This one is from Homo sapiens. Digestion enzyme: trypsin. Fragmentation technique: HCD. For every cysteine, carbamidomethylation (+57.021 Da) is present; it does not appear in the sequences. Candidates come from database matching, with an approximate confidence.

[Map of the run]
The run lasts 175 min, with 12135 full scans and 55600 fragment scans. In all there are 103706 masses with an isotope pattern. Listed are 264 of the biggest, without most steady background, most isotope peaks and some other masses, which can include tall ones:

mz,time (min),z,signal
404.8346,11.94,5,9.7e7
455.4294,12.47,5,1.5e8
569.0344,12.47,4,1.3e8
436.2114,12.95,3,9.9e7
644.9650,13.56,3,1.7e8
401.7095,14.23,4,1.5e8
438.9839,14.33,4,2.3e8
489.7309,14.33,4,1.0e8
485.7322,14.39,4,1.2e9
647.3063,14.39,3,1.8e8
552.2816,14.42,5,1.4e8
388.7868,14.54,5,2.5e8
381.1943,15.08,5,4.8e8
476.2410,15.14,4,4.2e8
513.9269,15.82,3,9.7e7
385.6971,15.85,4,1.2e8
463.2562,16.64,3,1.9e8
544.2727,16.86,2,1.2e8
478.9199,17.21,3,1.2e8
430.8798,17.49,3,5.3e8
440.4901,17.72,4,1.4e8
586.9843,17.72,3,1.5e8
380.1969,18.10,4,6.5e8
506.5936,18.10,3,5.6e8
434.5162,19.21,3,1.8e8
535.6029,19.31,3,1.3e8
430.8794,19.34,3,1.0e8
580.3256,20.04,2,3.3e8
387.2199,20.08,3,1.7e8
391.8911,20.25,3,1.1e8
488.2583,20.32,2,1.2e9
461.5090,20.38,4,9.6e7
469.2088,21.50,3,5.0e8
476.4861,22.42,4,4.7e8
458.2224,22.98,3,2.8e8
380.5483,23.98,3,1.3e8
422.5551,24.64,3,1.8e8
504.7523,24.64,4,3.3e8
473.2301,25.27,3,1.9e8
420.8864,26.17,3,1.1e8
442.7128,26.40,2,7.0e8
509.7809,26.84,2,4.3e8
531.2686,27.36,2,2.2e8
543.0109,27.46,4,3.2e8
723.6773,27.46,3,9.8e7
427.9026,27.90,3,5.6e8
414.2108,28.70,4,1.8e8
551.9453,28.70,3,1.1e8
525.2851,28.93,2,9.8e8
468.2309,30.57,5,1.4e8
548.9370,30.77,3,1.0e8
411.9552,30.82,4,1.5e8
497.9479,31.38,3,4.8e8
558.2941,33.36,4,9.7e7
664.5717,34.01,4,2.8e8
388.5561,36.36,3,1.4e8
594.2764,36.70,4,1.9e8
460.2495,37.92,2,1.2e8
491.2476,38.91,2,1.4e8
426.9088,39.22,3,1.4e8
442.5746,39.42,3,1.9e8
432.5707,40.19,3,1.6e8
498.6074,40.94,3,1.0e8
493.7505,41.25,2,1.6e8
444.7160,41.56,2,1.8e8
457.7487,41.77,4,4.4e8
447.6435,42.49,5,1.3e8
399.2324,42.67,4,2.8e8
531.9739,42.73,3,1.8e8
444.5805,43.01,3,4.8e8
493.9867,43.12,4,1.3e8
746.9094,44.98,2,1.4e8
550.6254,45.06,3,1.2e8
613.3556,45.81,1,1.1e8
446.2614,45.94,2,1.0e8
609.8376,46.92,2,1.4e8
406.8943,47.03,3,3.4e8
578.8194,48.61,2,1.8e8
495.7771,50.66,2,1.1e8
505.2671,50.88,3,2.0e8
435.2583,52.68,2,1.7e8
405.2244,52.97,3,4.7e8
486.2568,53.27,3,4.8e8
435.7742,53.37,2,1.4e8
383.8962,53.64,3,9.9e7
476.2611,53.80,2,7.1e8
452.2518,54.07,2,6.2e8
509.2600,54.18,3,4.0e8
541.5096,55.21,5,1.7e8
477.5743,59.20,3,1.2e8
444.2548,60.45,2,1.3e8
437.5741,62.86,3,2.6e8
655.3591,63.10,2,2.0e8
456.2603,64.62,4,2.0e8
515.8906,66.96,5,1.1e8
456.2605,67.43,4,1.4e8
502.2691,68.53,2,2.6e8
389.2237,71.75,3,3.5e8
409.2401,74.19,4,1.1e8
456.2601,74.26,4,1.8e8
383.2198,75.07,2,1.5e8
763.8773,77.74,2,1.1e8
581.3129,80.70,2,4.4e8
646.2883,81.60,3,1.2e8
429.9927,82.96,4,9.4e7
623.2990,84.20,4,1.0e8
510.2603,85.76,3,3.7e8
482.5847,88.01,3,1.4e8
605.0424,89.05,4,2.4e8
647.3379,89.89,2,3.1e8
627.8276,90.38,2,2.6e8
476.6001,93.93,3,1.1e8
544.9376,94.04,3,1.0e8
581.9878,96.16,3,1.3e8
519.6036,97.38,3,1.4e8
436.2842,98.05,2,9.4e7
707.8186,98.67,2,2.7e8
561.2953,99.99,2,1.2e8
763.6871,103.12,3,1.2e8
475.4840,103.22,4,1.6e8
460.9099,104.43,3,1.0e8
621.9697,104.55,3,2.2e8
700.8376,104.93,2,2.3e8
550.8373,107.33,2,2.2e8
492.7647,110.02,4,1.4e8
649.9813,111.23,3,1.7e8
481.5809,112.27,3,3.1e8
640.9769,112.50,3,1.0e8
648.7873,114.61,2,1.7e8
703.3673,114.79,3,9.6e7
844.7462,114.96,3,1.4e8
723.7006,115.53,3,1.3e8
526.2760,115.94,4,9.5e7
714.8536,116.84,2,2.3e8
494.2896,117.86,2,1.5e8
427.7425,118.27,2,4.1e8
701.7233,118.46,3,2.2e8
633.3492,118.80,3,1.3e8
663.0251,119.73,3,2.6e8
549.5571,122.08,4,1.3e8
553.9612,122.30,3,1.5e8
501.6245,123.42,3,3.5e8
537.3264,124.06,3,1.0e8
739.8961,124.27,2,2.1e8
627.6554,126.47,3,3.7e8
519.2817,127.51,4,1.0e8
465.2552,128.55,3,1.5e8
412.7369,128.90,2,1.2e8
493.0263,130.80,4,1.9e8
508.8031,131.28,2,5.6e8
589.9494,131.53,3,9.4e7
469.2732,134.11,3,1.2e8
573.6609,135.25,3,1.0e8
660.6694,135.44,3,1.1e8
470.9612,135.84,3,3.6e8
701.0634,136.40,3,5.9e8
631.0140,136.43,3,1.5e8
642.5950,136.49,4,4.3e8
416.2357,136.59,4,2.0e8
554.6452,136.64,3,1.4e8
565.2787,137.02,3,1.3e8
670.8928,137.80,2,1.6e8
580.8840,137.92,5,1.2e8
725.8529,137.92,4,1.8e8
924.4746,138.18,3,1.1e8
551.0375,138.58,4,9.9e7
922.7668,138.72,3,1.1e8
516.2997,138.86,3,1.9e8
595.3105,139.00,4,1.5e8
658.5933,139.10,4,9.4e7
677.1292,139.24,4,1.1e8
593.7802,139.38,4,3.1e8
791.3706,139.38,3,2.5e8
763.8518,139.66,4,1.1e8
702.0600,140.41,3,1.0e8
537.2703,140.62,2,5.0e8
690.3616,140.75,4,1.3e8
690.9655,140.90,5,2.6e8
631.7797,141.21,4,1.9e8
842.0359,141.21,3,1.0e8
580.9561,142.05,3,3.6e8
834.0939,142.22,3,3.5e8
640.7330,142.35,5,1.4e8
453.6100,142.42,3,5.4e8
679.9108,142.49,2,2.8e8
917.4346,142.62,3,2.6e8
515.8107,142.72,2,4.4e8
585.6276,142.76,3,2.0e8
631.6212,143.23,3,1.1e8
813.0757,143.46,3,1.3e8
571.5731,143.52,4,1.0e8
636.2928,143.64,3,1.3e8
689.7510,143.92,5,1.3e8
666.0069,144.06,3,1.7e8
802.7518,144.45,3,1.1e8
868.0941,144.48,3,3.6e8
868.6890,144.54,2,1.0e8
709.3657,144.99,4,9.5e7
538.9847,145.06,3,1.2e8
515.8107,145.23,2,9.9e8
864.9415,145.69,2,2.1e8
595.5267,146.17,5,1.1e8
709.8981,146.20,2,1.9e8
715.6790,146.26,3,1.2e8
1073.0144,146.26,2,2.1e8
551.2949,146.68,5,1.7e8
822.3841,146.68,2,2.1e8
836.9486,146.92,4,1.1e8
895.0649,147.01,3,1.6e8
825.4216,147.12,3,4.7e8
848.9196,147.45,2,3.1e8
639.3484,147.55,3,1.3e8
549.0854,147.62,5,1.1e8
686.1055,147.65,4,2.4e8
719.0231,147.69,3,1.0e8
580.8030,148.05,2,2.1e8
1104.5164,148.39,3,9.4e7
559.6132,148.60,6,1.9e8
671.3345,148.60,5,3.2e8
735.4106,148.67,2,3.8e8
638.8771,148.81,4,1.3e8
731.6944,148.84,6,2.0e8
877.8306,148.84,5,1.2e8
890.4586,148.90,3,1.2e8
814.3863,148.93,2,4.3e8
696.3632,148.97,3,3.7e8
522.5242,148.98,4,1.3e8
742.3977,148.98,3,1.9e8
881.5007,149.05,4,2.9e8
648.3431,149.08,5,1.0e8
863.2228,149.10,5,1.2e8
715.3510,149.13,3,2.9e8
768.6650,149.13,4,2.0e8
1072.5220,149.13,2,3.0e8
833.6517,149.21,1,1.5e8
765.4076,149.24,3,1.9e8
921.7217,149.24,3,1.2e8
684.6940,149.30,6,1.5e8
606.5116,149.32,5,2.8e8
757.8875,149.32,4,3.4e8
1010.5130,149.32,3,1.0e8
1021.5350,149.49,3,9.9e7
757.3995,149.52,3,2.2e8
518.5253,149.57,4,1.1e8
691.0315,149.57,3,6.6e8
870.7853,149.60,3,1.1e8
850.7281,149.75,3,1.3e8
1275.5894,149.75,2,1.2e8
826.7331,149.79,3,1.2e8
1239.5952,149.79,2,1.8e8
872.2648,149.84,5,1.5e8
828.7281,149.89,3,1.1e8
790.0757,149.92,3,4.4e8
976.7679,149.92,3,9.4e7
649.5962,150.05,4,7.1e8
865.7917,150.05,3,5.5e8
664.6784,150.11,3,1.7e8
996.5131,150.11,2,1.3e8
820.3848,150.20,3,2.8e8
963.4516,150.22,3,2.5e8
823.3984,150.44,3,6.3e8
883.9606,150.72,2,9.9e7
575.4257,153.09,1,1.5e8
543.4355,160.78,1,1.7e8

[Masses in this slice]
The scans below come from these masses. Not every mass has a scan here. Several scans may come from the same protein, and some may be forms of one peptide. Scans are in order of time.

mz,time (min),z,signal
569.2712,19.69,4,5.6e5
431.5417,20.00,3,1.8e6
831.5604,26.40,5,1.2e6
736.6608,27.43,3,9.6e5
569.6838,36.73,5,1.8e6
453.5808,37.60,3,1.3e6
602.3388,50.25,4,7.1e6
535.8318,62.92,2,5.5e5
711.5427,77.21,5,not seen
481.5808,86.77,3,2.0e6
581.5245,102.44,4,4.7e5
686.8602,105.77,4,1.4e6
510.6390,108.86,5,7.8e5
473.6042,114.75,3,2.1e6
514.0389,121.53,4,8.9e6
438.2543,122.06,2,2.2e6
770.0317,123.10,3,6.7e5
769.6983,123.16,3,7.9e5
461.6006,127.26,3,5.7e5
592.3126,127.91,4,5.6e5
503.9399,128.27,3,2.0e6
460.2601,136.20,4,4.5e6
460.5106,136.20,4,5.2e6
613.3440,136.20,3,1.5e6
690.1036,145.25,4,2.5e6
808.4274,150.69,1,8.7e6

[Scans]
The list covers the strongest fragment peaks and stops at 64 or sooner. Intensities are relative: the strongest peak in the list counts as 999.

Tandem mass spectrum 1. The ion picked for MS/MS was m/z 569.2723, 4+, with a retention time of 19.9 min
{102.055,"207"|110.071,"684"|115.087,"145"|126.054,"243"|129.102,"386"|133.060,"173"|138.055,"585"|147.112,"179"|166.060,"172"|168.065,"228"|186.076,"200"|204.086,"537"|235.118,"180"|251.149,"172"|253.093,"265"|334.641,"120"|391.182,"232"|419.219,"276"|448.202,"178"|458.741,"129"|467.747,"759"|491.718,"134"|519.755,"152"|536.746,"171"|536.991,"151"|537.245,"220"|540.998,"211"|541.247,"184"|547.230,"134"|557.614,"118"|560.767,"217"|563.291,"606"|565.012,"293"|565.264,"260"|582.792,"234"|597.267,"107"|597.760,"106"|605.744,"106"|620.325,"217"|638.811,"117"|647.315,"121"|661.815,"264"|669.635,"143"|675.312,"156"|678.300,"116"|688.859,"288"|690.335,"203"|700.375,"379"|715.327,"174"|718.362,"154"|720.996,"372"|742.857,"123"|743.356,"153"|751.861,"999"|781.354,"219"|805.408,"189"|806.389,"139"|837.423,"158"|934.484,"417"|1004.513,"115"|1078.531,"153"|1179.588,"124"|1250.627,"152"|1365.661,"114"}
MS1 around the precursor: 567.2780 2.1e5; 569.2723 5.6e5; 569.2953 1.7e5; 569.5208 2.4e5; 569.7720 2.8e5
Ions assigned: 102.055 [imm E]; 110.071 [imm H]; 129.102 [y1-H2O]; 147.112 [y1]; 251.149 [b2]; 391.182 [b7++]; 419.219 [y6++]; 448.202 [b8++]; 458.741 [y7-H2O++]; 467.747 [y7++]; 491.718 [b9++]; 540.998 [y18++++]; 541.247 [y18++++ iso1]; 547.230 [b10-NH3++]; 565.012 [parent-NH3++++]; 565.264 [parent-NH3++++ iso1]; 582.792 [y9++]; 597.267 [b11-H2O++]; 597.760 [b11-NH3++]; 675.312 [y17+++]; 690.335 [y11++]; 700.375 [y5]; 720.996 [y18+++]; 781.354 [b7]; 934.484 [y7]
First choice: IHRDSGDNSQTEPHSFRYK
Match confidence: confident
From: High affinity cAMP-specific and IBMX-insensitive 3',5'-cyclic phosphodiesterase 8B (PDE8B, O95263)

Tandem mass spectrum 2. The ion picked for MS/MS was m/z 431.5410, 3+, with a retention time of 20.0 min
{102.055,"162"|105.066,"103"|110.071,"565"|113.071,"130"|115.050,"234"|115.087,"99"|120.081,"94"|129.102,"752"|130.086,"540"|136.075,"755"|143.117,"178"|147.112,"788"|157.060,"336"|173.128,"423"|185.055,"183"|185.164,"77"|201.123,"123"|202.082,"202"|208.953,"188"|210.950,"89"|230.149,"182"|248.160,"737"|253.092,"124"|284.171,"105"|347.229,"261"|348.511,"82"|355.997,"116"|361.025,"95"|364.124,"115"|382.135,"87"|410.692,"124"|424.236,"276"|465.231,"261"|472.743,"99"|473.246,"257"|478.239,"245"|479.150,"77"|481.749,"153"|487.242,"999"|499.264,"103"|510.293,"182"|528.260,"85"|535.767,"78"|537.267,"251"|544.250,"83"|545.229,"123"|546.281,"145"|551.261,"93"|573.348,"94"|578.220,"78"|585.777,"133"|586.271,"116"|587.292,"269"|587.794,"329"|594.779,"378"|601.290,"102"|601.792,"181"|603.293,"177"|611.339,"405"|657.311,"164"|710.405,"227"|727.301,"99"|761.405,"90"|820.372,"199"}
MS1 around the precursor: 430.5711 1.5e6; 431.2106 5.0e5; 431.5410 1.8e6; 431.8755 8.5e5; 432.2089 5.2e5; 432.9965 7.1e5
Ions assigned: 102.055 [imm E]; 110.071 [imm H]; 129.102 [y1-H2O]; 130.086 [y1-NH3]; 136.075 [imm Y]; 147.112 [y1]; 173.128 [int. VT-CO]; 185.055 [b2-NH3]; 201.123 [int. VT]; 202.082 [b2]; 230.149 [y2-H2O]; 248.160 [y2]; 253.092 [int. DH]; 347.229 [y3]; 364.124 [int. EDH-H2O]; 382.135 [int. EDH]; 424.236 [y7++]; 465.231 [int. TYVT]; 472.743 [y8-H2O++]; 481.749 [y8++]; 510.293 [y4]; 537.267 [y9-H2O++]; 594.779 [y10-NH3++]; 603.293 [y10++]; 611.339 [y5]; 710.405 [y6]
First choice: SNEDHVTYVTK
Match confidence: confident
From: IQ motif and SEC7 domain-containing protein 3 (IQSEC3, Q9UPP2)

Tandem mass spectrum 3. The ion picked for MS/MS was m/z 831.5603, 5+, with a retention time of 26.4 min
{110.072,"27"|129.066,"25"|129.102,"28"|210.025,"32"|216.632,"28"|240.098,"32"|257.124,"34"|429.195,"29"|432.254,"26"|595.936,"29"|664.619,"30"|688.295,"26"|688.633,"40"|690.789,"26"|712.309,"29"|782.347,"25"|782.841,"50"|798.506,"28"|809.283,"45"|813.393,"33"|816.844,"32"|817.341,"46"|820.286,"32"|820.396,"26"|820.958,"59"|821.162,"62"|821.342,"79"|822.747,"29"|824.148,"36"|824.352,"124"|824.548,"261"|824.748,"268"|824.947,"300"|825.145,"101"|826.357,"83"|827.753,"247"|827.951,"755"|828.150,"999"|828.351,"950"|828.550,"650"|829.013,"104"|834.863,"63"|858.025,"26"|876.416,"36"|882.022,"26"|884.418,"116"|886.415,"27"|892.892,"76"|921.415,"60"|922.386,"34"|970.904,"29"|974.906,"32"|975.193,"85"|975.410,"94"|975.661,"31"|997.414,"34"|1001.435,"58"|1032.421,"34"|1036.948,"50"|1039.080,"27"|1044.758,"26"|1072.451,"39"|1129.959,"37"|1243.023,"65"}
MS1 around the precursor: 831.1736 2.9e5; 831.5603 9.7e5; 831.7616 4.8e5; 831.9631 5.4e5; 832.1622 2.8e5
Ions assigned: 110.072 [imm H]; 129.102 [y1-H2O]; 216.632 [y3++]; 240.098 [b2-NH3]; 257.124 [b2]; 432.254 [y3]; 690.789 [y11++]; 782.347 [b13-H2O++]; 782.841 [b13-NH3++]; 826.357 [b14-NH3++]; 827.753 [parent-H2O^5]; 827.951 [parent-NH3^5]; 828.150 [parent-NH3^5 iso1]; 828.351 [parent-NH3^5 iso2]; 828.550 [parent-NH3^5 iso3]; 829.013 [y22+++]; 834.863 [b14++]; 858.025 [y23+++]; 876.416 [y7]; 892.892 [y15++]; 921.415 [y16++]; 1001.435 [y17++]; 1032.421 [b18-NH3++]; 1036.948 [y18++]; 1072.451 [y19++]; 1129.959 [y20++]; 1243.023 [y22++]
First choice: QQNNTSQERQTEHSPEDAACGPGHICSEQNTNDREK with an M+1 precursor
Match confidence: probable
From: E3 ubiquitin-protein ligase Praja-2 (PJA2, O43164)

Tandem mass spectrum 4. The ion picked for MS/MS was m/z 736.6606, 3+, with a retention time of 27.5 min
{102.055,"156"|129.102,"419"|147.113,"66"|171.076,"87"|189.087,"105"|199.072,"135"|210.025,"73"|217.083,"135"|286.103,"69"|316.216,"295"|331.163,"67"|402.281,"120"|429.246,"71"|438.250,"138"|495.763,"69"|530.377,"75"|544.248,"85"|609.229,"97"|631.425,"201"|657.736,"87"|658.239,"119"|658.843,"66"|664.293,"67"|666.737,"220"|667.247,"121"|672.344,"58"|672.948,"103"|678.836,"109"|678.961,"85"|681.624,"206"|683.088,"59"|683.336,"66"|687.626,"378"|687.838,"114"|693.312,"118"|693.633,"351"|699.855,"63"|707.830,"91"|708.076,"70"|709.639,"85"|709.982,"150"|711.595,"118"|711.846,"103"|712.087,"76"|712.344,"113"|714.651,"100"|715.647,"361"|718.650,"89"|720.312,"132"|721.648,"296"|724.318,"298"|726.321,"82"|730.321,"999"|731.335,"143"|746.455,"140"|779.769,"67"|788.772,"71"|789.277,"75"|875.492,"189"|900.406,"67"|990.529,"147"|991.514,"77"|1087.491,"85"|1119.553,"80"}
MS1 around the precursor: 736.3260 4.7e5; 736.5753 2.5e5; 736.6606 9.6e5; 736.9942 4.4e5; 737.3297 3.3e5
Ions assigned: nothing assigned
First choice: none found

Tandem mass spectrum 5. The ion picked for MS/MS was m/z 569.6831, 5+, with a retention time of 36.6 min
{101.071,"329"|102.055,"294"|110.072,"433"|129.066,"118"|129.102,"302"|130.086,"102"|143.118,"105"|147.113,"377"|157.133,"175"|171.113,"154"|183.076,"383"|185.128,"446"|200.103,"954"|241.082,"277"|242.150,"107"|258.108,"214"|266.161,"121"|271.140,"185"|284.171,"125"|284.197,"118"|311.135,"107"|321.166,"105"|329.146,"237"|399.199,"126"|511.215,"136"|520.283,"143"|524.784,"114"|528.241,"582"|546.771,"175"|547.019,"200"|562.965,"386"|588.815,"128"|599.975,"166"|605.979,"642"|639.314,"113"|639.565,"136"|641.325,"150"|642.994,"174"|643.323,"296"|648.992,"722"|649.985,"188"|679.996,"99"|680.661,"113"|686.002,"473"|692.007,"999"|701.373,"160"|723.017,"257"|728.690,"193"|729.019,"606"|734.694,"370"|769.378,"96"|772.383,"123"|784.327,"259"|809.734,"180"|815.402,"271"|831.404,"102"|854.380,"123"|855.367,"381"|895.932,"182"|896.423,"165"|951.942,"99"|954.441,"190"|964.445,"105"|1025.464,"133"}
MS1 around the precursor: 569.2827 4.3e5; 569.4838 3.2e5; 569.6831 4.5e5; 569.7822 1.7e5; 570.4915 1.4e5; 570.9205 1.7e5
Ions assigned: 101.071 [imm Q]; 102.055 [imm E]; 110.072 [imm H]; 129.066 [int. GA]; 129.102 [y1-H2O]; 130.086 [y1-NH3]; 147.113 [y1]; 183.076 [b2-NH3]; 200.103 [b2]; 242.150 [int. LQ]; 258.108 [int. QE]; 266.161 [y2-H2O]; 271.140 [b3]; 284.171 [y2]; 311.135 [int. AQE-H2O]; 329.146 [int. AQE]; 399.199 [b4]; 511.215 [b5-NH3]; 524.784 [y10++]; 528.241 [b5]; 562.965 [y17+++]; 588.815 [y12++]; 605.979 [y18+++]; 641.325 [b6]; 648.992 [y19+++]; 692.007 [y20+++]; 701.373 [y15++]; 734.694 [y21+++]; 769.378 [b7]; 772.383 [y22+++]; 815.402 [y23+++]
First choice: AQAQELQEEEERPGAGAASPRAGPQHK with an M+2 precursor
Match confidence: confident
From: IQ motif and SEC7 domain-containing protein 3 (IQSEC3, Q9UPP2)

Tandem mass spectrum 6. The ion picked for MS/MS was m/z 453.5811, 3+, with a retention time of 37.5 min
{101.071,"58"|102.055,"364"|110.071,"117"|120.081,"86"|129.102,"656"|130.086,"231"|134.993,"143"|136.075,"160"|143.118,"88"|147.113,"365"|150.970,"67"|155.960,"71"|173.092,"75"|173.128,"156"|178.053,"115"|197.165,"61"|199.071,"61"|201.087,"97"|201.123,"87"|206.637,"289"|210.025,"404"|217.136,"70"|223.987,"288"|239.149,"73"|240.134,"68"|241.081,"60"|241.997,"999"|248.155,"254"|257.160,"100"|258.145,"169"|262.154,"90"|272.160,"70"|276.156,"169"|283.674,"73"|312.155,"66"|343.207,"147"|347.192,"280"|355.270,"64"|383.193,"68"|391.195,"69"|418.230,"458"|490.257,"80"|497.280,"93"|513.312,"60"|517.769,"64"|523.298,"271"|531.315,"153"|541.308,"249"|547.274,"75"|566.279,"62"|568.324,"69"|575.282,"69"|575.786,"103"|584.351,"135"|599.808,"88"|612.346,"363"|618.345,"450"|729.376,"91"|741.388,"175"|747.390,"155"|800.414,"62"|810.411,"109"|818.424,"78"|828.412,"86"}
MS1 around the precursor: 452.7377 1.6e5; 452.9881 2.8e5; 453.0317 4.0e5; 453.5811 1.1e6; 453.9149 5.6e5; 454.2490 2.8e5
Ions assigned: 102.055 [imm E]; 120.081 [b2-NH3++]; 129.102 [y1-H2O]; 130.086 [y1-NH3]; 147.113 [y1]; 173.092 [int. TA]; 173.128 [int. SL-CO]; 201.087 [int. AE]; 201.123 [int. SL]; 239.149 [b2-NH3]; 258.145 [y2-H2O]; 262.154 [b5-H2O++]; 272.160 [int. SLA]; 276.156 [y2]; 343.207 [b3]; 347.192 [y3]; 418.230 [y4]; 513.312 [a5]; 523.298 [b5-H2O]; 531.315 [y5]; 541.308 [b5]; 584.351 [a6]; 612.346 [b6]; 618.345 [y6]; 729.376 [y7-H2O]; 741.388 [b7]; 747.390 [y7]; 800.414 [y8-H2O]; 810.411 [b8-H2O]; 818.424 [y8]
First choice: VRSPTAESLAAEK
Match confidence: confident
From: IQ motif and SEC7 domain-containing protein 3 (IQSEC3, Q9UPP2)

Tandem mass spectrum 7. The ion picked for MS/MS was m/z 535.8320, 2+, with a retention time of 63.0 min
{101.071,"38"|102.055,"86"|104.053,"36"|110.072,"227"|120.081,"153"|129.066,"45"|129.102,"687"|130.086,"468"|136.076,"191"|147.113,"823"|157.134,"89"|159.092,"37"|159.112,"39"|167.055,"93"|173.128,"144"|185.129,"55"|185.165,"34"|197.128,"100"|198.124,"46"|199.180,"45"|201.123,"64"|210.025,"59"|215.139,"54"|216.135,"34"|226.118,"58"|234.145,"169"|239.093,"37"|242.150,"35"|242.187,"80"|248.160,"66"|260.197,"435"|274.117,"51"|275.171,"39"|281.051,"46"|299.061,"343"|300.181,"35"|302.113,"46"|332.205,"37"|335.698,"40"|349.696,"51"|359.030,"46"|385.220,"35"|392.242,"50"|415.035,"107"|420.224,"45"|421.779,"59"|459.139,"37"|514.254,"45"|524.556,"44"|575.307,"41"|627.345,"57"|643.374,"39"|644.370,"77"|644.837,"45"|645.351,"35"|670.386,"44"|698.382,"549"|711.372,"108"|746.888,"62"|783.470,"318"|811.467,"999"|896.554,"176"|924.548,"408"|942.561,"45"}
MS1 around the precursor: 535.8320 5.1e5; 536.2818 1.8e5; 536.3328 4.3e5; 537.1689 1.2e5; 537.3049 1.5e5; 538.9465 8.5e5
Ions assigned: 102.055 [imm E]; 129.102 [y1-H2O]; 130.086 [y1-NH3]; 147.113 [y1]; 157.134 [int. IA-CO]; 185.129 [int. IA]; 201.123 [a2]; 242.187 [y2-H2O]; 260.197 [y2]; 349.696 [b6++]; 385.220 [b3]; 421.779 [y7++]; 627.345 [b5]; 670.386 [a6]; 698.382 [b6]; 783.470 [a7]; 811.467 [b7]; 896.554 [a8]; 924.548 [b8]
First choice: VEREIAILK
Match confidence: confident
From: Serine/threonine-protein kinase BRSK1 (BRSK1, Q8TDC3) (or a close relative)

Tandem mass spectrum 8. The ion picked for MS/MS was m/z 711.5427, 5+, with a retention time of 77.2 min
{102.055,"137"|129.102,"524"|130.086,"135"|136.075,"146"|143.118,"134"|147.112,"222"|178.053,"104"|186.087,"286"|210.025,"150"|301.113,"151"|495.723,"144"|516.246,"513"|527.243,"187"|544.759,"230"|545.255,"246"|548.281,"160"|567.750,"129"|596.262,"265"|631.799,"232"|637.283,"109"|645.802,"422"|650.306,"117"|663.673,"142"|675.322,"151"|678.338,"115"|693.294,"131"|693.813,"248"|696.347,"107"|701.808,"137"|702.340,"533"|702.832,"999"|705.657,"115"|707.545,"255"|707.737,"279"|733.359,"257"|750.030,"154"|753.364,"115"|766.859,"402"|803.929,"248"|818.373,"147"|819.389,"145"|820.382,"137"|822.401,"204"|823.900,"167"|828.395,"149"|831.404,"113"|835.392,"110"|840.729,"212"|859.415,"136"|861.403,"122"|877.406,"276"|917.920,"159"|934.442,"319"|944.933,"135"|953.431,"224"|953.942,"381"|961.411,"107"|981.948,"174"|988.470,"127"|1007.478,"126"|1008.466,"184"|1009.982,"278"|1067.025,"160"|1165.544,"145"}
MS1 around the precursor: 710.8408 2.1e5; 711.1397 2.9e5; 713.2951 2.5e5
Ions assigned: 102.055 [imm E]; 129.102 [y1-H2O]; 130.086 [y1-NH3]; 136.075 [imm Y]; 147.112 [y1]; 186.087 [int. AN]; 495.723 [b9++]; 516.246 [y10++]; 544.759 [y11++]; 548.281 [y4]; 567.750 [b11++]; 596.262 [b12++]; 637.283 [b13-NH3++]; 645.802 [b13++]; 701.808 [b14-NH3++]; 707.545 [parent-NH3^5]; 733.359 [y6]; 766.859 [b15++]; 820.382 [y7]; 835.392 [y24+++]; 840.729 [b24+++]; 859.415 [y8-H2O]; 861.403 [b8]; 877.406 [y8]; 917.920 [y17++]; 934.442 [y9]; 944.933 [y18-NH3++]; 953.431 [y18++]; 1009.982 [y19++]; 1165.544 [b22-H2O++]
First choice: KSREESSGEGSGVEILANRPYTDGPGGSGQYTHK with an M+3 precursor
Match confidence: probable
From: Membrane-associated phosphatidylinositol transfer protein 1 (PITPNM1, O00562)

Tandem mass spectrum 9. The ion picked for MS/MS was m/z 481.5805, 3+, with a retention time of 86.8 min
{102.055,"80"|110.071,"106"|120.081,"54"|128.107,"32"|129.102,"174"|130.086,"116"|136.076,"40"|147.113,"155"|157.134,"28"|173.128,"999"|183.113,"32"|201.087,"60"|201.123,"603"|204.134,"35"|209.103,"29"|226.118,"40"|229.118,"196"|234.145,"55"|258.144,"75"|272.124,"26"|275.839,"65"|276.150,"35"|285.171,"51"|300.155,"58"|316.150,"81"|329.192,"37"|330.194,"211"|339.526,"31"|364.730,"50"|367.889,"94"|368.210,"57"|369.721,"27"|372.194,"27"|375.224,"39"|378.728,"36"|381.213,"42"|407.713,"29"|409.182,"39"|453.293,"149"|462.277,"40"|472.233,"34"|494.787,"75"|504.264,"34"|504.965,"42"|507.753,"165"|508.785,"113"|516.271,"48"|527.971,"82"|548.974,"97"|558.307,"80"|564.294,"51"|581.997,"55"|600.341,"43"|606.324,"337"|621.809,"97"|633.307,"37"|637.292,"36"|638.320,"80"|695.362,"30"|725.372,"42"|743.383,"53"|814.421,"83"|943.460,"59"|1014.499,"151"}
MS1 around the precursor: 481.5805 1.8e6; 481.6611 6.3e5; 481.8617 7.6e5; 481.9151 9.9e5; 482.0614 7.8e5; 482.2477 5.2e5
Ions assigned: 102.055 [imm E]; 110.071 [imm H]; 120.081 [imm F]; 129.102 [y1-H2O]; 130.086 [y1-NH3]; 147.113 [y1]; 173.128 [a2]; 183.113 [b2-H2O]; 201.087 [int. AE]; 201.123 [b2]; 209.103 [int. AH]; 226.118 [int. PQ]; 229.118 [int. LD]; 234.145 [y2]; 272.124 [int. AEA]; 300.155 [int. DIA]; 316.150 [b3]; 372.194 [y6++]; 381.213 [y3]; 407.713 [y7++]; 409.182 [int. AEAH]; 472.233 [y8++]; 507.753 [y9++]; 564.294 [y10++]; 606.324 [y5]; 621.809 [y11++]; 725.372 [y6-H2O]; 743.383 [y6]; 814.421 [y7]; 943.460 [y8]; 1014.499 [y9]
First choice: SLDIAEAHPQFSK
Match confidence: confident
From: Isoform 4 of Serine/threonine-protein kinase BRSK2 (BRSK2, Q8IWQ3-4)

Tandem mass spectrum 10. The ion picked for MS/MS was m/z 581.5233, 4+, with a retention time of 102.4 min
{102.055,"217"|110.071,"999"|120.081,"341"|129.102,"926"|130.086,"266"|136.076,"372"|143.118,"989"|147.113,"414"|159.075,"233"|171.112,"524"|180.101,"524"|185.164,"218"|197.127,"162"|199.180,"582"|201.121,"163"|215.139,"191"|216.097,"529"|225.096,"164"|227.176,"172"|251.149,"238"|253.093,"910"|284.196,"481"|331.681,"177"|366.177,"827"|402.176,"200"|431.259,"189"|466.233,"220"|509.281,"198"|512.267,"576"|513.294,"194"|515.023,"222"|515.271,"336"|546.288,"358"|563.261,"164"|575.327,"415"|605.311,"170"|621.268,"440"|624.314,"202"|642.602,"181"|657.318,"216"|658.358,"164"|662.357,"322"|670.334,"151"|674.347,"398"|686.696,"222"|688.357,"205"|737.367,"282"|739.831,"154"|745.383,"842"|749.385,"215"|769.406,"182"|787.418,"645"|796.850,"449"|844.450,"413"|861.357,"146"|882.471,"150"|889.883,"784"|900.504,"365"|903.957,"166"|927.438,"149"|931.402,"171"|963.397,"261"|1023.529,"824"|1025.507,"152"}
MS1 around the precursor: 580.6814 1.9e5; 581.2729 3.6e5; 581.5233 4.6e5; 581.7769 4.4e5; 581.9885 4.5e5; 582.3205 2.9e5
Ions assigned: 102.055 [imm E]; 110.071 [imm H]; 129.102 [y1-H2O]; 130.086 [y1-NH3]; 136.076 [imm Y]; 143.118 [a2]; 147.113 [y1]; 171.112 [b2]; 284.196 [b3]; 512.267 [y8++]; 624.314 [y10++]; 642.602 [y16+++]; 796.850 [y13++]; 889.883 [y15++]; 931.402 [y16-CH4SO++]; 963.397 [y16++]; 1023.529 [y8]
First choice: GIIIM(ox)GEDDDSHPSEMRLYK with an M+1 precursor
Match confidence: probable
From: PITH domain-containing protein 1 (PITHD1, Q9GZP4)

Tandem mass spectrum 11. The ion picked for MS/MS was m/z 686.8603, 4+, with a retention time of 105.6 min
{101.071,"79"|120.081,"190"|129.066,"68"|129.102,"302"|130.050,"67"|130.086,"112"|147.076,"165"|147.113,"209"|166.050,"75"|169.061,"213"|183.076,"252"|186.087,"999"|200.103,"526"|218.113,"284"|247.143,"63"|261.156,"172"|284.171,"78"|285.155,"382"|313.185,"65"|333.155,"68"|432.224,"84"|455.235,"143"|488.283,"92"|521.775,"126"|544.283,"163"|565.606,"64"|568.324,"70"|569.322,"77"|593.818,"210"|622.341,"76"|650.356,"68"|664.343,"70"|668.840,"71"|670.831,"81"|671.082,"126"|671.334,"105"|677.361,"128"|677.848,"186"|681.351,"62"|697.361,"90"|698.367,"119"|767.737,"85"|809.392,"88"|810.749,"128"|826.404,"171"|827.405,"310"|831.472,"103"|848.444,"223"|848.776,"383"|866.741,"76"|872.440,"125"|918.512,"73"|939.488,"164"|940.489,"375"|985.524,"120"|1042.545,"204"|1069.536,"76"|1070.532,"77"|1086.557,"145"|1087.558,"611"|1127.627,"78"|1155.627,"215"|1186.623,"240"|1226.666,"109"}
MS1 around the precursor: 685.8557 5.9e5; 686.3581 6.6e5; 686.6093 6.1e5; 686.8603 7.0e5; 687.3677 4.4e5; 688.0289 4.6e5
Ions assigned: 101.071 [imm Q]; 120.081 [imm F]; 129.102 [y1-H2O]; 130.086 [y1-NH3]; 147.113 [y1]; 183.076 [b2-NH3]; 200.103 [b2]; 261.156 [y2]; 313.185 [b3]; 488.283 [y4]; 681.351 [y12++]; 767.737 [y21+++]; 810.749 [y22+++]; 831.472 [y7]; 848.444 [b16++]; 918.512 [y8]; 1069.536 [b20-H2O++]
First choice: AQLENASRVNIQGGKEESPFVNINK with an M+2 precursor
Match confidence: probable
From: Band 4.1-like protein 4B (EPB41L4B, Q9H329)

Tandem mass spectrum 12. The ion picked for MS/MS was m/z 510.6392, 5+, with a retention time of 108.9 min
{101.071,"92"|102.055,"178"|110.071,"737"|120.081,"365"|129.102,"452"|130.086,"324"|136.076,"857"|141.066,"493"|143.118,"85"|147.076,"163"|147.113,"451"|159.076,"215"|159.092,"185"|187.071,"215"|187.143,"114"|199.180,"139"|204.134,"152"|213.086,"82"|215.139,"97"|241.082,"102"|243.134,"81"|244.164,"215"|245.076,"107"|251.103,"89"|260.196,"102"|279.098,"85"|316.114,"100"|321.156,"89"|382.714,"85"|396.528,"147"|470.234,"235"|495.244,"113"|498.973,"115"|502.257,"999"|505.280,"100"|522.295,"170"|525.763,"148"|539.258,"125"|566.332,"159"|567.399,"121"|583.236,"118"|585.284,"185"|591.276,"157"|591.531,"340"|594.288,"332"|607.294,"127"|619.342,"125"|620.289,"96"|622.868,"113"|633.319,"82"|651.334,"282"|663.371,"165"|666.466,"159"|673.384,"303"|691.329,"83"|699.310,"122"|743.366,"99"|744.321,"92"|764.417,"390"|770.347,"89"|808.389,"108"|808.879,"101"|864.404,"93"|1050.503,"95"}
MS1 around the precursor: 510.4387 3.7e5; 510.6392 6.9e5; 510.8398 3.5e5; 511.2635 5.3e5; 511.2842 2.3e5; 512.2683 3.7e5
Ions assigned: 102.055 [imm E]; 110.071 [imm H]; 129.102 [y1-H2O]; 130.086 [y1-NH3]; 136.076 [imm Y]; 147.113 [y1]; 159.076 [a2]; 159.092 [imm W]; 187.071 [b2]; 204.134 [y2]; 316.114 [int. DEA]; 396.528 [y10+++]; 470.234 [y4]; 525.763 [y9++]; 539.258 [y14+++]; 585.284 [y10-H2O++]; 594.288 [y10++]; 607.294 [y5]; 770.347 [b6]; 808.389 [y14++]; 864.404 [y7]; 1050.503 [y9]
First choice: ADYRYTYDEAIHSVAWHHEGK with an M+1 precursor
Match confidence: confident
From: Syntaxin-binding protein 5 (STXBP5, Q5T5C0)

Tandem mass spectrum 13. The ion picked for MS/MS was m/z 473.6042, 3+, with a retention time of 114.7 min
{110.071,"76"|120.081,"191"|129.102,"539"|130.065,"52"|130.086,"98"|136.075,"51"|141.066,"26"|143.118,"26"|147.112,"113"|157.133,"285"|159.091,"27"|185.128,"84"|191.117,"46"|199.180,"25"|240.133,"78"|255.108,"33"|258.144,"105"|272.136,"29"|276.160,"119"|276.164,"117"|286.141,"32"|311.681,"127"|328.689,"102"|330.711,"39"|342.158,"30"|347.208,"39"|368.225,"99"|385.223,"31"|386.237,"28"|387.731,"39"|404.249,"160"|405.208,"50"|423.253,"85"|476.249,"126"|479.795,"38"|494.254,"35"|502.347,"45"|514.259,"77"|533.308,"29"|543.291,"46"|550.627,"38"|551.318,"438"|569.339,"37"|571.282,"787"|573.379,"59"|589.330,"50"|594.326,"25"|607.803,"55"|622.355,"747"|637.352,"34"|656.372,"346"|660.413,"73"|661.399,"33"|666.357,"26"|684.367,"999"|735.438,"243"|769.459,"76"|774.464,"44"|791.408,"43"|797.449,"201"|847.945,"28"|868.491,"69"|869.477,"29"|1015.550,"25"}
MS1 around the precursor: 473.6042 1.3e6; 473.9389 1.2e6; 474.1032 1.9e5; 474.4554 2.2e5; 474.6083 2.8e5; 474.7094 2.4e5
Ions assigned: 120.081 [imm F]; 129.102 [y1-H2O]; 130.086 [y1-NH3]; 147.112 [y1]; 157.133 [int. LA-CO]; 185.128 [int. LA]; 255.108 [b2-NH3]; 258.144 [y2-H2O]; 272.136 [b2]; 276.160 [y2]; 276.164 [y4++]; 286.141 [b5++]; 311.681 [y5++]; 347.208 [int. AFK]; 368.225 [y6++]; 385.223 [b3]; 386.237 [y3-H2O]; 404.249 [y3]; 476.249 [int. AFKE]; 514.259 [b4]; 533.308 [y4-H2O]; 543.291 [a5]; 551.318 [y4]; 571.282 [b5]; 622.355 [y5]; 656.372 [a6]; 666.357 [b6-H2O]; 684.367 [b6]; 735.438 [y6]; 769.459 [a7]; 797.449 [b7]; 868.491 [b8]; 1015.550 [b9]
First choice: DRLEGLLAFKEK
Match confidence: confident
From: Methylglutaconyl-CoA hydratase, mitochondrial (AUH, Q13825)

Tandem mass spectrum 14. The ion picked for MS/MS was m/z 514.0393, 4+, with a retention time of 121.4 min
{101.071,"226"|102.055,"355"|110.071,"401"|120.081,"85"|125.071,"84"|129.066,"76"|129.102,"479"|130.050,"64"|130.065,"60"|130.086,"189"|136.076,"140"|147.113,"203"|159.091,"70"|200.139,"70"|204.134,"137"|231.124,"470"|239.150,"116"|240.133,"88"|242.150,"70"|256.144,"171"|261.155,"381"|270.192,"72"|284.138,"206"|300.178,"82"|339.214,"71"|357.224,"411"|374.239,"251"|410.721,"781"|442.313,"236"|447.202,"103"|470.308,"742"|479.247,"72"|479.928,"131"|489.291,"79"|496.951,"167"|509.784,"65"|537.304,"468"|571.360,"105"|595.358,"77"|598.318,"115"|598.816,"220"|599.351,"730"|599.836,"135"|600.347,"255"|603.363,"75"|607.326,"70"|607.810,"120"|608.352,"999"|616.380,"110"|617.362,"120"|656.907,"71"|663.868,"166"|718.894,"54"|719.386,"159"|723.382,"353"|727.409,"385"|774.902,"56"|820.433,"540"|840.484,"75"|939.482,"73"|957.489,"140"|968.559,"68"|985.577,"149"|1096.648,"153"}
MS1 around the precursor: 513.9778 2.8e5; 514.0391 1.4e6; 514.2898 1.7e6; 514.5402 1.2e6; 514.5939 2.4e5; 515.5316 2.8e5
Ions assigned: 101.071 [imm Q]; 102.055 [imm E]; 110.071 [imm H]; 129.102 [y1-H2O]; 130.086 [y1-NH3]; 136.076 [imm Y]; 147.113 [y1]; 159.091 [imm W]; 204.134 [y2]; 242.150 [int. QI]; 256.144 [int. PW-CO]; 261.155 [y3]; 270.192 [b2]; 284.138 [int. PW]; 300.178 [b5++]; 339.214 [b3-H2O]; 357.224 [b3]; 374.239 [y4]; 410.721 [y7++]; 442.313 [a4]; 447.202 [int. PWY]; 470.308 [b4]; 479.247 [y8++]; 509.784 [parent-NH3++++]; 537.304 [y5]; 571.360 [a5]; 598.816 [y10-NH3++]; 599.351 [b5]; 607.326 [y10++]; 608.352 [b10-H2O++]; 617.362 [b10++]; 663.868 [y11++]; 719.386 [y12-NH3++]; 723.382 [y6]; 727.409 [b6]; 820.433 [y7]; 957.489 [y8]; 968.559 [b8]; 1096.648 [b9]
First choice: RLSLEQIQKHPWYLGGK
Match confidence: confident
From: Serine/threonine-protein kinase BRSK1 (BRSK1, Q8TDC3)

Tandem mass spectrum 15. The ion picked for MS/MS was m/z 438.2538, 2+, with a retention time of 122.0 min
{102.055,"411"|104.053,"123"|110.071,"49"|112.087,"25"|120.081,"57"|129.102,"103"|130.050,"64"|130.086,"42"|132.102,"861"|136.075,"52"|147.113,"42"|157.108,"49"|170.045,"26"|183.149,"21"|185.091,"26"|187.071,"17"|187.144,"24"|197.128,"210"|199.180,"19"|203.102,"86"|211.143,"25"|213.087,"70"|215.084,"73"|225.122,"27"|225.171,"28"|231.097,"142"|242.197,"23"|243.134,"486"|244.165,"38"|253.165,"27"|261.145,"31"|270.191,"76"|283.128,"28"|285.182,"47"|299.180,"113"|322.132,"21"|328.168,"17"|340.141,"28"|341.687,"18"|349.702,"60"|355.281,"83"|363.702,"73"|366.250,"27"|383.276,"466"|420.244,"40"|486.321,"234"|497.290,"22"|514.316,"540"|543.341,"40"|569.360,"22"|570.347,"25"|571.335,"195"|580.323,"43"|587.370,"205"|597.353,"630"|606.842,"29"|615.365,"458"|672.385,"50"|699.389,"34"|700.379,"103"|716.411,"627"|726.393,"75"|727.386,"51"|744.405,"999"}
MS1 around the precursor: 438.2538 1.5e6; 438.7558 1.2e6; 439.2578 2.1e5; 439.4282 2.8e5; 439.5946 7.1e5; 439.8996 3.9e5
Ions assigned: 102.055 [imm E]; 104.053 [imm M]; 112.087 [imm R-NH3]; 132.102 [y1]; 203.102 [int. TE-CO]; 213.087 [int. TE-H2O]; 231.097 [int. TE]; 242.197 [a2]; 243.134 [y2-H2O]; 253.165 [b2-NH3]; 261.145 [y2]; 270.191 [b2]; 299.180 [b5-H2O++]; 355.281 [a3]; 363.702 [b6-H2O++]; 366.250 [b3-NH3]; 383.276 [b3]; 486.321 [a4]; 497.290 [b4-NH3]; 514.316 [b4]; 587.370 [a5]; 597.353 [b5-H2O]; 615.365 [b5]; 716.411 [a6]; 726.393 [b6-H2O]; 727.386 [b6-NH3]; 744.405 [b6]
First choice: RLLMTEL
Match confidence: confident
From: Band 4.1-like protein 4B (EPB41L4B, Q9H329)

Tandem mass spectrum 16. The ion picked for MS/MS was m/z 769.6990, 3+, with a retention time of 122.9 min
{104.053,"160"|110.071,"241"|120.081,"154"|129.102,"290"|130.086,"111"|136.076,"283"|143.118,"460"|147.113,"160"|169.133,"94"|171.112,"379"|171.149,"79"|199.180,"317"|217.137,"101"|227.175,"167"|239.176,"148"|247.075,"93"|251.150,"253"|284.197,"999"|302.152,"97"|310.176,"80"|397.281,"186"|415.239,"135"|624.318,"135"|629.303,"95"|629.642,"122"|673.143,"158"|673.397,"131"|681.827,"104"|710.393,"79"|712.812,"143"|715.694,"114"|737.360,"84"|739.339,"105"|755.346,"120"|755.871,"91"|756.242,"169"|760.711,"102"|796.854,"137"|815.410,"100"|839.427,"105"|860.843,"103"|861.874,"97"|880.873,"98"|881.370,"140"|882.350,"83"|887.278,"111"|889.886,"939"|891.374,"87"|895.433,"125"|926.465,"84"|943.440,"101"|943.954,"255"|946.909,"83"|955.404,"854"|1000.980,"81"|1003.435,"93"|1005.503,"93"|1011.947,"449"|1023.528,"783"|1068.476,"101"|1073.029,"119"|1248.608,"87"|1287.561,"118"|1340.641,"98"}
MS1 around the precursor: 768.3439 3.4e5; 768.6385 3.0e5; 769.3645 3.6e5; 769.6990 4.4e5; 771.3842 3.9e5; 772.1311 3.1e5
Ions assigned: 104.053 [imm M]; 110.071 [imm H]; 129.102 [y1-H2O]; 130.086 [y1-NH3]; 136.076 [imm Y]; 143.118 [a2]; 147.113 [y1]; 171.112 [b2]; 199.180 [int. II-CO]; 227.175 [int. II]; 284.197 [b3]; 302.152 [int. IMG]; 310.176 [y2]; 397.281 [b4]; 415.239 [int. IIMG]; 624.318 [y10++]; 681.827 [y11++]; 739.339 [y12++]; 796.854 [y13++]; 880.873 [y15-H2O++]; 881.370 [y15-NH3++]; 889.886 [y15++]; 955.404 [y16++]; 1003.435 [y17-NH3++]; 1011.947 [y17++]; 1023.528 [y8]
First choice: GIIIMGEDDDSHPSEMRLYK with an M+1 precursor
Match confidence: confident
From: PITH domain-containing protein 1 (PITHD1, Q9GZP4)

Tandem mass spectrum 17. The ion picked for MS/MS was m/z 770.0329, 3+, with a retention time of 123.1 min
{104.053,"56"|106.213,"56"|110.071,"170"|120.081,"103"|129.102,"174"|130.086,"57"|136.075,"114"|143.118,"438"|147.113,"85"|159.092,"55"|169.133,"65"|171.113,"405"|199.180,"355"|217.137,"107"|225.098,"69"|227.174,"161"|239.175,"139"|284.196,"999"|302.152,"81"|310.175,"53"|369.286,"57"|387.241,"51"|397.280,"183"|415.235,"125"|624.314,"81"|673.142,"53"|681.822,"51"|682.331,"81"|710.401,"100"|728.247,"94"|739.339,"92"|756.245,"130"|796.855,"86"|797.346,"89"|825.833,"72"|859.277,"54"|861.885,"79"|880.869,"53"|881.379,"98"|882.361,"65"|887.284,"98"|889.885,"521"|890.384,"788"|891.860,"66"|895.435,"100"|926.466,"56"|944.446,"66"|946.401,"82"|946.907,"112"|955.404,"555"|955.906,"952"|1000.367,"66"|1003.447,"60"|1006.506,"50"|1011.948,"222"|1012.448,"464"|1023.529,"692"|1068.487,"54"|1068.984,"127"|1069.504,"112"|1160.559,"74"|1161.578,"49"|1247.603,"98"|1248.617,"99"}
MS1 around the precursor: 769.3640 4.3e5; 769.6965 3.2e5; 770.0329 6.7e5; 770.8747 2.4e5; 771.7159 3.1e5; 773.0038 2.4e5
Ions assigned: 104.053 [imm M]; 110.071 [imm H]; 129.102 [y1-H2O]; 130.086 [y1-NH3]; 136.075 [imm Y]; 143.118 [a2]; 147.113 [y1]; 171.113 [b2]; 199.180 [int. II-CO]; 225.098 [int. SH]; 227.174 [int. II]; 284.196 [b3]; 302.152 [int. IMG]; 310.175 [y2]; 369.286 [a4]; 397.280 [b4]; 415.235 [int. IIMG]; 624.314 [y10++]; 681.822 [y11++]; 710.401 [y5]; 739.339 [y12++]; 796.855 [y13++]; 881.379 [y15-NH3++]; 889.885 [y15++]; 890.384 [y15++ iso1]; 926.466 [y7]; 944.446 [b9]; 946.401 [y16-H2O++]; 946.907 [y16-H2O++ iso1]; 955.404 [y16++]; 955.906 [y16++ iso1]; 1006.506 [y8-NH3]; 1011.948 [y17++]; 1012.448 [y17++ iso1]; 1023.529 [y8]; 1068.487 [y18++]; 1068.984 [y18++ iso1]
First choice: GIIIMGEDDDSHPSEMRLYK with an M+2 precursor
Match confidence: confident
From: PITH domain-containing protein 1 (PITHD1, Q9GZP4)

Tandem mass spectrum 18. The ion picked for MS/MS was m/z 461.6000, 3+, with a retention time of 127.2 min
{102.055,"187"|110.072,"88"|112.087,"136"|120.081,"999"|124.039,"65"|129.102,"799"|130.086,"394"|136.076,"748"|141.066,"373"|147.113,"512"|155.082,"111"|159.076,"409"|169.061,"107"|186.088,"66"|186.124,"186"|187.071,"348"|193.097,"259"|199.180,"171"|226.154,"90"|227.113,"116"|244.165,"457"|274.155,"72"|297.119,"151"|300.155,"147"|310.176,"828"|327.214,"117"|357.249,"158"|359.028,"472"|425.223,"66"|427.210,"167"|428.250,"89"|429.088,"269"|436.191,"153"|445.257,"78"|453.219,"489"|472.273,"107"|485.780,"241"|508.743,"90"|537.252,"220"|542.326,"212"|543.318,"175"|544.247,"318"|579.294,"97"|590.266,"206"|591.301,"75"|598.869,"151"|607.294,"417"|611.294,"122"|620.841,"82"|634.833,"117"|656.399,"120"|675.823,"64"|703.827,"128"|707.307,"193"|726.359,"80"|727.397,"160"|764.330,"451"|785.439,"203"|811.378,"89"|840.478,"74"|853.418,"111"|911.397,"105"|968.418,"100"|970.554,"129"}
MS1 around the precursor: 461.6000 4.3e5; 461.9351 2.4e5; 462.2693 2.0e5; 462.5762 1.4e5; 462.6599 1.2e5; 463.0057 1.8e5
Ions assigned: 102.055 [imm E]; 129.102 [y1-H2O]; 130.086 [y1-NH3]; 147.113 [y1]; 159.076 [a2]; 169.061 [b2-H2O]; 187.071 [b2]; 226.154 [y2-H2O]; 244.165 [y2]; 300.155 [b3]; 357.249 [y3]; 428.250 [int. LGKE]; 472.273 [y4]; 485.780 [y9++]; 542.326 [y10++]; 543.318 [y5]; 598.869 [y11++]; 656.399 [y6]; 727.397 [b7]; 785.439 [y7]; 840.478 [b8]; 970.554 [y9]
First choice: GELLGKELADLPK
Match confidence: confident
From: High affinity cAMP-specific and IBMX-insensitive 3',5'-cyclic phosphodiesterase 8B (PDE8B, O95263)

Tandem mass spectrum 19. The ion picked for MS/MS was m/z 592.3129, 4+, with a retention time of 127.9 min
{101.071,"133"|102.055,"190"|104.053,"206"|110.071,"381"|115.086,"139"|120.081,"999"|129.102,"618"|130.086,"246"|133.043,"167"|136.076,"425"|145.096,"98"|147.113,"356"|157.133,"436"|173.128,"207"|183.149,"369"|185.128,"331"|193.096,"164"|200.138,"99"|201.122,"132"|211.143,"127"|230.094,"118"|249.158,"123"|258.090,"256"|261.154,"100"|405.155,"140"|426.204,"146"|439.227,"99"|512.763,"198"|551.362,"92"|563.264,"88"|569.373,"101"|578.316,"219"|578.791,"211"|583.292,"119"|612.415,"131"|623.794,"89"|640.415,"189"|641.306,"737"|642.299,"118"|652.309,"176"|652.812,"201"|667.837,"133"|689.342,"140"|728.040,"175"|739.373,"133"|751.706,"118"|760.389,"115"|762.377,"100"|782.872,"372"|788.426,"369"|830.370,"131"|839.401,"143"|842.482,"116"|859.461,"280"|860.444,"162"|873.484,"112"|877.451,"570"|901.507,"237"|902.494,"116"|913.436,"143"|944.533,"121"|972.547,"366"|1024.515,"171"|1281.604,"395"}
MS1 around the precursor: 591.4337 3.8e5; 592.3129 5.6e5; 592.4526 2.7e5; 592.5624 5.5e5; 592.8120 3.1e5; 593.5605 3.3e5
Ions assigned: 101.071 [imm Q]; 120.081 [imm F]; 129.102 [y1-H2O]; 130.086 [y1-NH3]; 133.043 [imm C(cam)]; 136.076 [imm Y]; 147.113 [y1]; 157.133 [a2]; 173.128 [int. VT-CO]; 183.149 [int. IP-CO]; 185.128 [b2]; 201.122 [int. VT]; 211.143 [int. IP]; 230.094 [int. PC-CO]; 258.090 [int. PC]; 405.155 [int. PCF]; 439.227 [y7++]; 512.763 [y8++]; 641.306 [y10++]; 728.040 [y19+++]; 873.484 [b9]; 877.451 [y7]; 972.547 [b10]; 1024.515 [y8]; 1281.604 [y10]
First choice: IASSSRVTAVIPCFPYARQDK
Match confidence: probable
From: Ribose-phosphate pyrophosphokinase 2 (PRPS2, P11908)

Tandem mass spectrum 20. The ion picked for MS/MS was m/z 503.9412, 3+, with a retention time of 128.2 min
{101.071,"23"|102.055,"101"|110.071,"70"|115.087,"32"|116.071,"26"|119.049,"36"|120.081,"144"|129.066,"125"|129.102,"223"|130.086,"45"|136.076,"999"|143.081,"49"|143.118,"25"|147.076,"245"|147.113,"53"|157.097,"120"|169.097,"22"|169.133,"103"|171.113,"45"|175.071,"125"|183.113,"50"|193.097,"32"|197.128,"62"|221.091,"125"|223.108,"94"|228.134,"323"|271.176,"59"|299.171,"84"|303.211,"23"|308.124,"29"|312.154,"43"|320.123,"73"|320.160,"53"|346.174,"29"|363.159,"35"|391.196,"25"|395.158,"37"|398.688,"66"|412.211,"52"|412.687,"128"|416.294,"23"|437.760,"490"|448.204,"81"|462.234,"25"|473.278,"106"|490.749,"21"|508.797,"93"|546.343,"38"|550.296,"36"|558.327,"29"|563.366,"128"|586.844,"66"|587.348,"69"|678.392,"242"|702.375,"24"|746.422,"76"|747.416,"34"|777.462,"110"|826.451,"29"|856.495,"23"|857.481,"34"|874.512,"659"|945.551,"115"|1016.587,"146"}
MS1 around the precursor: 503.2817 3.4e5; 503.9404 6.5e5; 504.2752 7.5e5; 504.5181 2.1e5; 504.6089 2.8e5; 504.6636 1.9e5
Ions assigned: 115.087 [int. AA-CO]; 120.081 [imm F]; 129.102 [y1-H2O]; 130.086 [y1-NH3]; 136.076 [imm Y]; 143.081 [int. AA]; 143.118 [int. VA-CO]; 147.076 [a2]; 147.113 [y1]; 157.097 [int. GV]; 169.097 [int. AP]; 169.133 [int. PV-CO]; 171.113 [int. VA]; 175.071 [b2]; 193.097 [int. YG-CO]; 197.128 [int. PV]; 221.091 [int. YG]; 228.134 [int. GVA]; 299.171 [int. GVAA]; 303.211 [y2]; 308.124 [int. SYG]; 312.154 [int. PVD]; 320.123 [b3-H2O]; 320.160 [int. YGV]; 391.196 [int. YGVA]; 395.158 [b4]; 416.294 [y3]; 437.760 [y7++]; 473.278 [y8++]; 508.797 [y9++]; 546.343 [y4-NH3]; 558.327 [y10++]; 563.366 [y4]; 586.844 [y11++]; 587.348 [y11++ iso1]; 678.392 [y5]; 777.462 [y6]; 856.495 [y7-H2O]; 857.481 [y7-NH3]; 874.512 [y7]; 945.551 [y8]; 1016.587 [y9]
First choice: SSYGVAAPVDFLRK
Match confidence: confident
From: Membrane-associated phosphatidylinositol transfer protein 1 (PITPNM1, O00562)

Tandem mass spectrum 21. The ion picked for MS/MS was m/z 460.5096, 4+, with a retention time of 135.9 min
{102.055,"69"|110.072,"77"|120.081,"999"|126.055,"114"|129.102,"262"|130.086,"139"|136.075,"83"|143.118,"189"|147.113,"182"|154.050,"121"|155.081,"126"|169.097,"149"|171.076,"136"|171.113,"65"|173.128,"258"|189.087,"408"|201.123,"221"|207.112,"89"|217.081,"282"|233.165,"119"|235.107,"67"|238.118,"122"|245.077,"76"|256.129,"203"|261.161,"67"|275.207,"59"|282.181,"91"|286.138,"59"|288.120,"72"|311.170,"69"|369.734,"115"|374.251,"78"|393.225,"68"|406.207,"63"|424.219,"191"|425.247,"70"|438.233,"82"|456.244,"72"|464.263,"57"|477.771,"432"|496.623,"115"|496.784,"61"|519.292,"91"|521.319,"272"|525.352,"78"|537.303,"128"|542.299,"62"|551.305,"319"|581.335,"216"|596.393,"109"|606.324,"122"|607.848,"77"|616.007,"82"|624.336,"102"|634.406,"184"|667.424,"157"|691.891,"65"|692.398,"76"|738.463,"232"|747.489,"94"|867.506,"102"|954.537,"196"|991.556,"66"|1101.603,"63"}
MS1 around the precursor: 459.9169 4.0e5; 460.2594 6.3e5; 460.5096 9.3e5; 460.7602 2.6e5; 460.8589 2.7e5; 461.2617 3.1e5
Ions assigned: 102.055 [imm E]; 110.072 [imm H]; 120.081 [imm F]; 129.102 [y1-H2O]; 130.086 [y1-NH3]; 147.113 [y1]; 155.081 [int. PG]; 169.097 [int. PA]; 173.128 [a2]; 189.087 [int. SE-CO]; 201.123 [b2]; 207.112 [int. FS-CO]; 217.081 [int. SE]; 233.165 [int. LF-CO]; 235.107 [int. FS]; 238.118 [int. PGT-H2O]; 256.129 [int. PGT]; 261.161 [int. LF]; 275.207 [y2]; 282.181 [int. PAL]; 288.120 [int. SEA]; 369.734 [y7++]; 393.225 [int. AAHL]; 424.219 [int. PGTPA]; 425.247 [y8-H2O++]; 438.233 [b5-H2O]; 456.244 [b5]; 477.771 [y9++]; 525.352 [y4]; 537.303 [int. PGTPAL]; 542.299 [y10-H2O++]; 551.305 [y10++]; 596.393 [y5]; 606.324 [b7-H2O]; 607.848 [y11++]; 624.336 [b7]; 667.424 [y6]; 691.891 [y13++]; 692.398 [y13++ iso1]; 738.463 [y7]; 867.506 [y8]; 954.537 [y9]; 1101.603 [y10]
First choice: LSPGTPALFSEAAAHLKK with an M+1 precursor
Match confidence: confident
From: Band 4.1-like protein 4B (EPB41L4B, Q9H329)

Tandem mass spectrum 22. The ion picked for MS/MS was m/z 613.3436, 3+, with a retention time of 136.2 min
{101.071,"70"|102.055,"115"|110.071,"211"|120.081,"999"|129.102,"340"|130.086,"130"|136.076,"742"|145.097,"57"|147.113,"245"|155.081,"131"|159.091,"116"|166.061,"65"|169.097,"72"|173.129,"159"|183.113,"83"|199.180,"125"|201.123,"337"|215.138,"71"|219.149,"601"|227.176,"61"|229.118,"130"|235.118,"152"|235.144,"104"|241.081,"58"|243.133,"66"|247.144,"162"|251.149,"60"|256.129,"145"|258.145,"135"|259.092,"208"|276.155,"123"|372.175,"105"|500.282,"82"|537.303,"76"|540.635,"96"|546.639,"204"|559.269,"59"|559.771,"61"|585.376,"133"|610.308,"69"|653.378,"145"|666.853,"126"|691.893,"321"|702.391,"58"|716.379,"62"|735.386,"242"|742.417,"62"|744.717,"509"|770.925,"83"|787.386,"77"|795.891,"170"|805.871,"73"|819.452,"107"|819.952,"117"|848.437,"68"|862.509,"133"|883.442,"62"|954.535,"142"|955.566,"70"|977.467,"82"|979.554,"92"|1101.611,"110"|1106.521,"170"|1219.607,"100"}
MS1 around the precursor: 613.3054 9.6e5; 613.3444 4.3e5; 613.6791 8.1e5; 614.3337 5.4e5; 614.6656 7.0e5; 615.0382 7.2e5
Ions assigned: 102.055 [imm E]; 110.071 [imm H]; 120.081 [imm F]; 129.102 [y1-H2O]; 130.086 [y1-NH3]; 147.113 [y1]; 173.129 [a2]; 183.113 [b2-H2O]; 201.123 [b2]; 256.129 [int. PGT]; 537.303 [int. PGTPAL]; 546.639 [y16+++]; 691.893 [y13++]; 742.417 [y14++]; 770.925 [y15++]; 819.452 [y16++]; 819.952 [y16++ iso1]; 954.535 [y9]; 1101.611 [y10]
First choice: LSPGTPALFSEAAAHLKK
Match confidence: probable
From: Band 4.1-like protein 4B (EPB41L4B, Q9H329)

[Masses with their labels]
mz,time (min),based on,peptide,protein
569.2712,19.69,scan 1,IHRDSGDNSQTEPHSFRYK,PDE8B
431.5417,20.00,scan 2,SNEDHVTYVTK,IQSEC3
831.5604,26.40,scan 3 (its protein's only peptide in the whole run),QQNNTSQERQTEHSPEDAACGPGHICSEQNTNDREK with an M+1 precursor,PJA2 (rests on one peptide)
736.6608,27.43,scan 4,unknown,-
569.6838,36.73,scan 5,AQAQELQEEEERPGAGAASPRAGPQHK with an M+2 precursor,IQSEC3
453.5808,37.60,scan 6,VRSPTAESLAAEK,IQSEC3
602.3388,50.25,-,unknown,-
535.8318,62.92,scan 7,VEREIAILK,BRSK1 (or a close relative)
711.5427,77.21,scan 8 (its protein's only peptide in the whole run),KSREESSGEGSGVEILANRPYTDGPGGSGQYTHK with an M+3 precursor,PITPNM1 (rests on one peptide)
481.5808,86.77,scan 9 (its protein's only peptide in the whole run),SLDIAEAHPQFSK,BRSK2 (rests on one peptide)
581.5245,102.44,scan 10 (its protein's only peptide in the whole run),GIIIM(ox)GEDDDSHPSEMRLYK with an M+1 precursor,PITHD1 (rests on one peptide)
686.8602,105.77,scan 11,AQLENASRVNIQGGKEESPFVNINK with an M+2 precursor,EPB41L4B
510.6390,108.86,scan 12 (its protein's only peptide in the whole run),ADYRYTYDEAIHSVAWHHEGK with an M+1 precursor,STXBP5 (rests on one peptide)
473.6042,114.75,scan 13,DRLEGLLAFKEK,AUH
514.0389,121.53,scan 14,RLSLEQIQKHPWYLGGK,BRSK1
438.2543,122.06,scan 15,RLLMTEL,EPB41L4B
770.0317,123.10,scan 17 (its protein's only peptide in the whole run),GIIIMGEDDDSHPSEMRLYK with an M+2 precursor,PITHD1 (rests on one peptide)
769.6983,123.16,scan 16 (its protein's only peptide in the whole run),GIIIMGEDDDSHPSEMRLYK with an M+1 precursor,PITHD1 (rests on one peptide)
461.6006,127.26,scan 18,GELLGKELADLPK,PDE8B
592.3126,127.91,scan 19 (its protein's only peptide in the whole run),IASSSRVTAVIPCFPYARQDK,PRPS2 (rests on one peptide)
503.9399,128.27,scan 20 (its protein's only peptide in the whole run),SSYGVAAPVDFLRK,PITPNM1 (rests on one peptide)
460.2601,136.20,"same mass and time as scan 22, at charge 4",LSPGTPALFSEAAAHLKK,EPB41L4B
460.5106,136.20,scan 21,LSPGTPALFSEAAAHLKK with an M+1 precursor,EPB41L4B
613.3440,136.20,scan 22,LSPGTPALFSEAAAHLKK,EPB41L4B
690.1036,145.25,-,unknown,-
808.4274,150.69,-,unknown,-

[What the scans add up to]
- Scans 1 and 18: 2 peptides of High affinity cAMP-specific and IBMX-insensitive 3',5'-cyclic phosphodiesterase 8B (PDE8B, O95263). These scans cover residues 307-319 and 393-411 of its 885 residues.
- Scans 2, 5 and 6: 3 peptides of IQ motif and SEC7 domain-containing protein 3 (IQSEC3, Q9UPP2). These scans cover residues 241-267, 356-368 and 841-851 of its 1182 residues.
- Scans 7 and 14: 2 peptides of Serine/threonine-protein kinase BRSK1 (BRSK1, Q8TDC3). These scans cover residues 78-86 and 273-289 of its 778 residues. 1 of the peptides could also come from a close relative.
- Scans 8 and 20: 2 peptides of Membrane-associated phosphatidylinositol transfer protein 1 (PITPNM1, O00562). These scans cover residues 28-61 and 1190-1203 of its 1244 residues.
- Scans 11, 15, 21 and 22: 3 peptides of Band 4.1-like protein 4B (EPB41L4B, Q9H329). These scans cover residues 546-563, 615-639 and 894-900 of its 900 residues.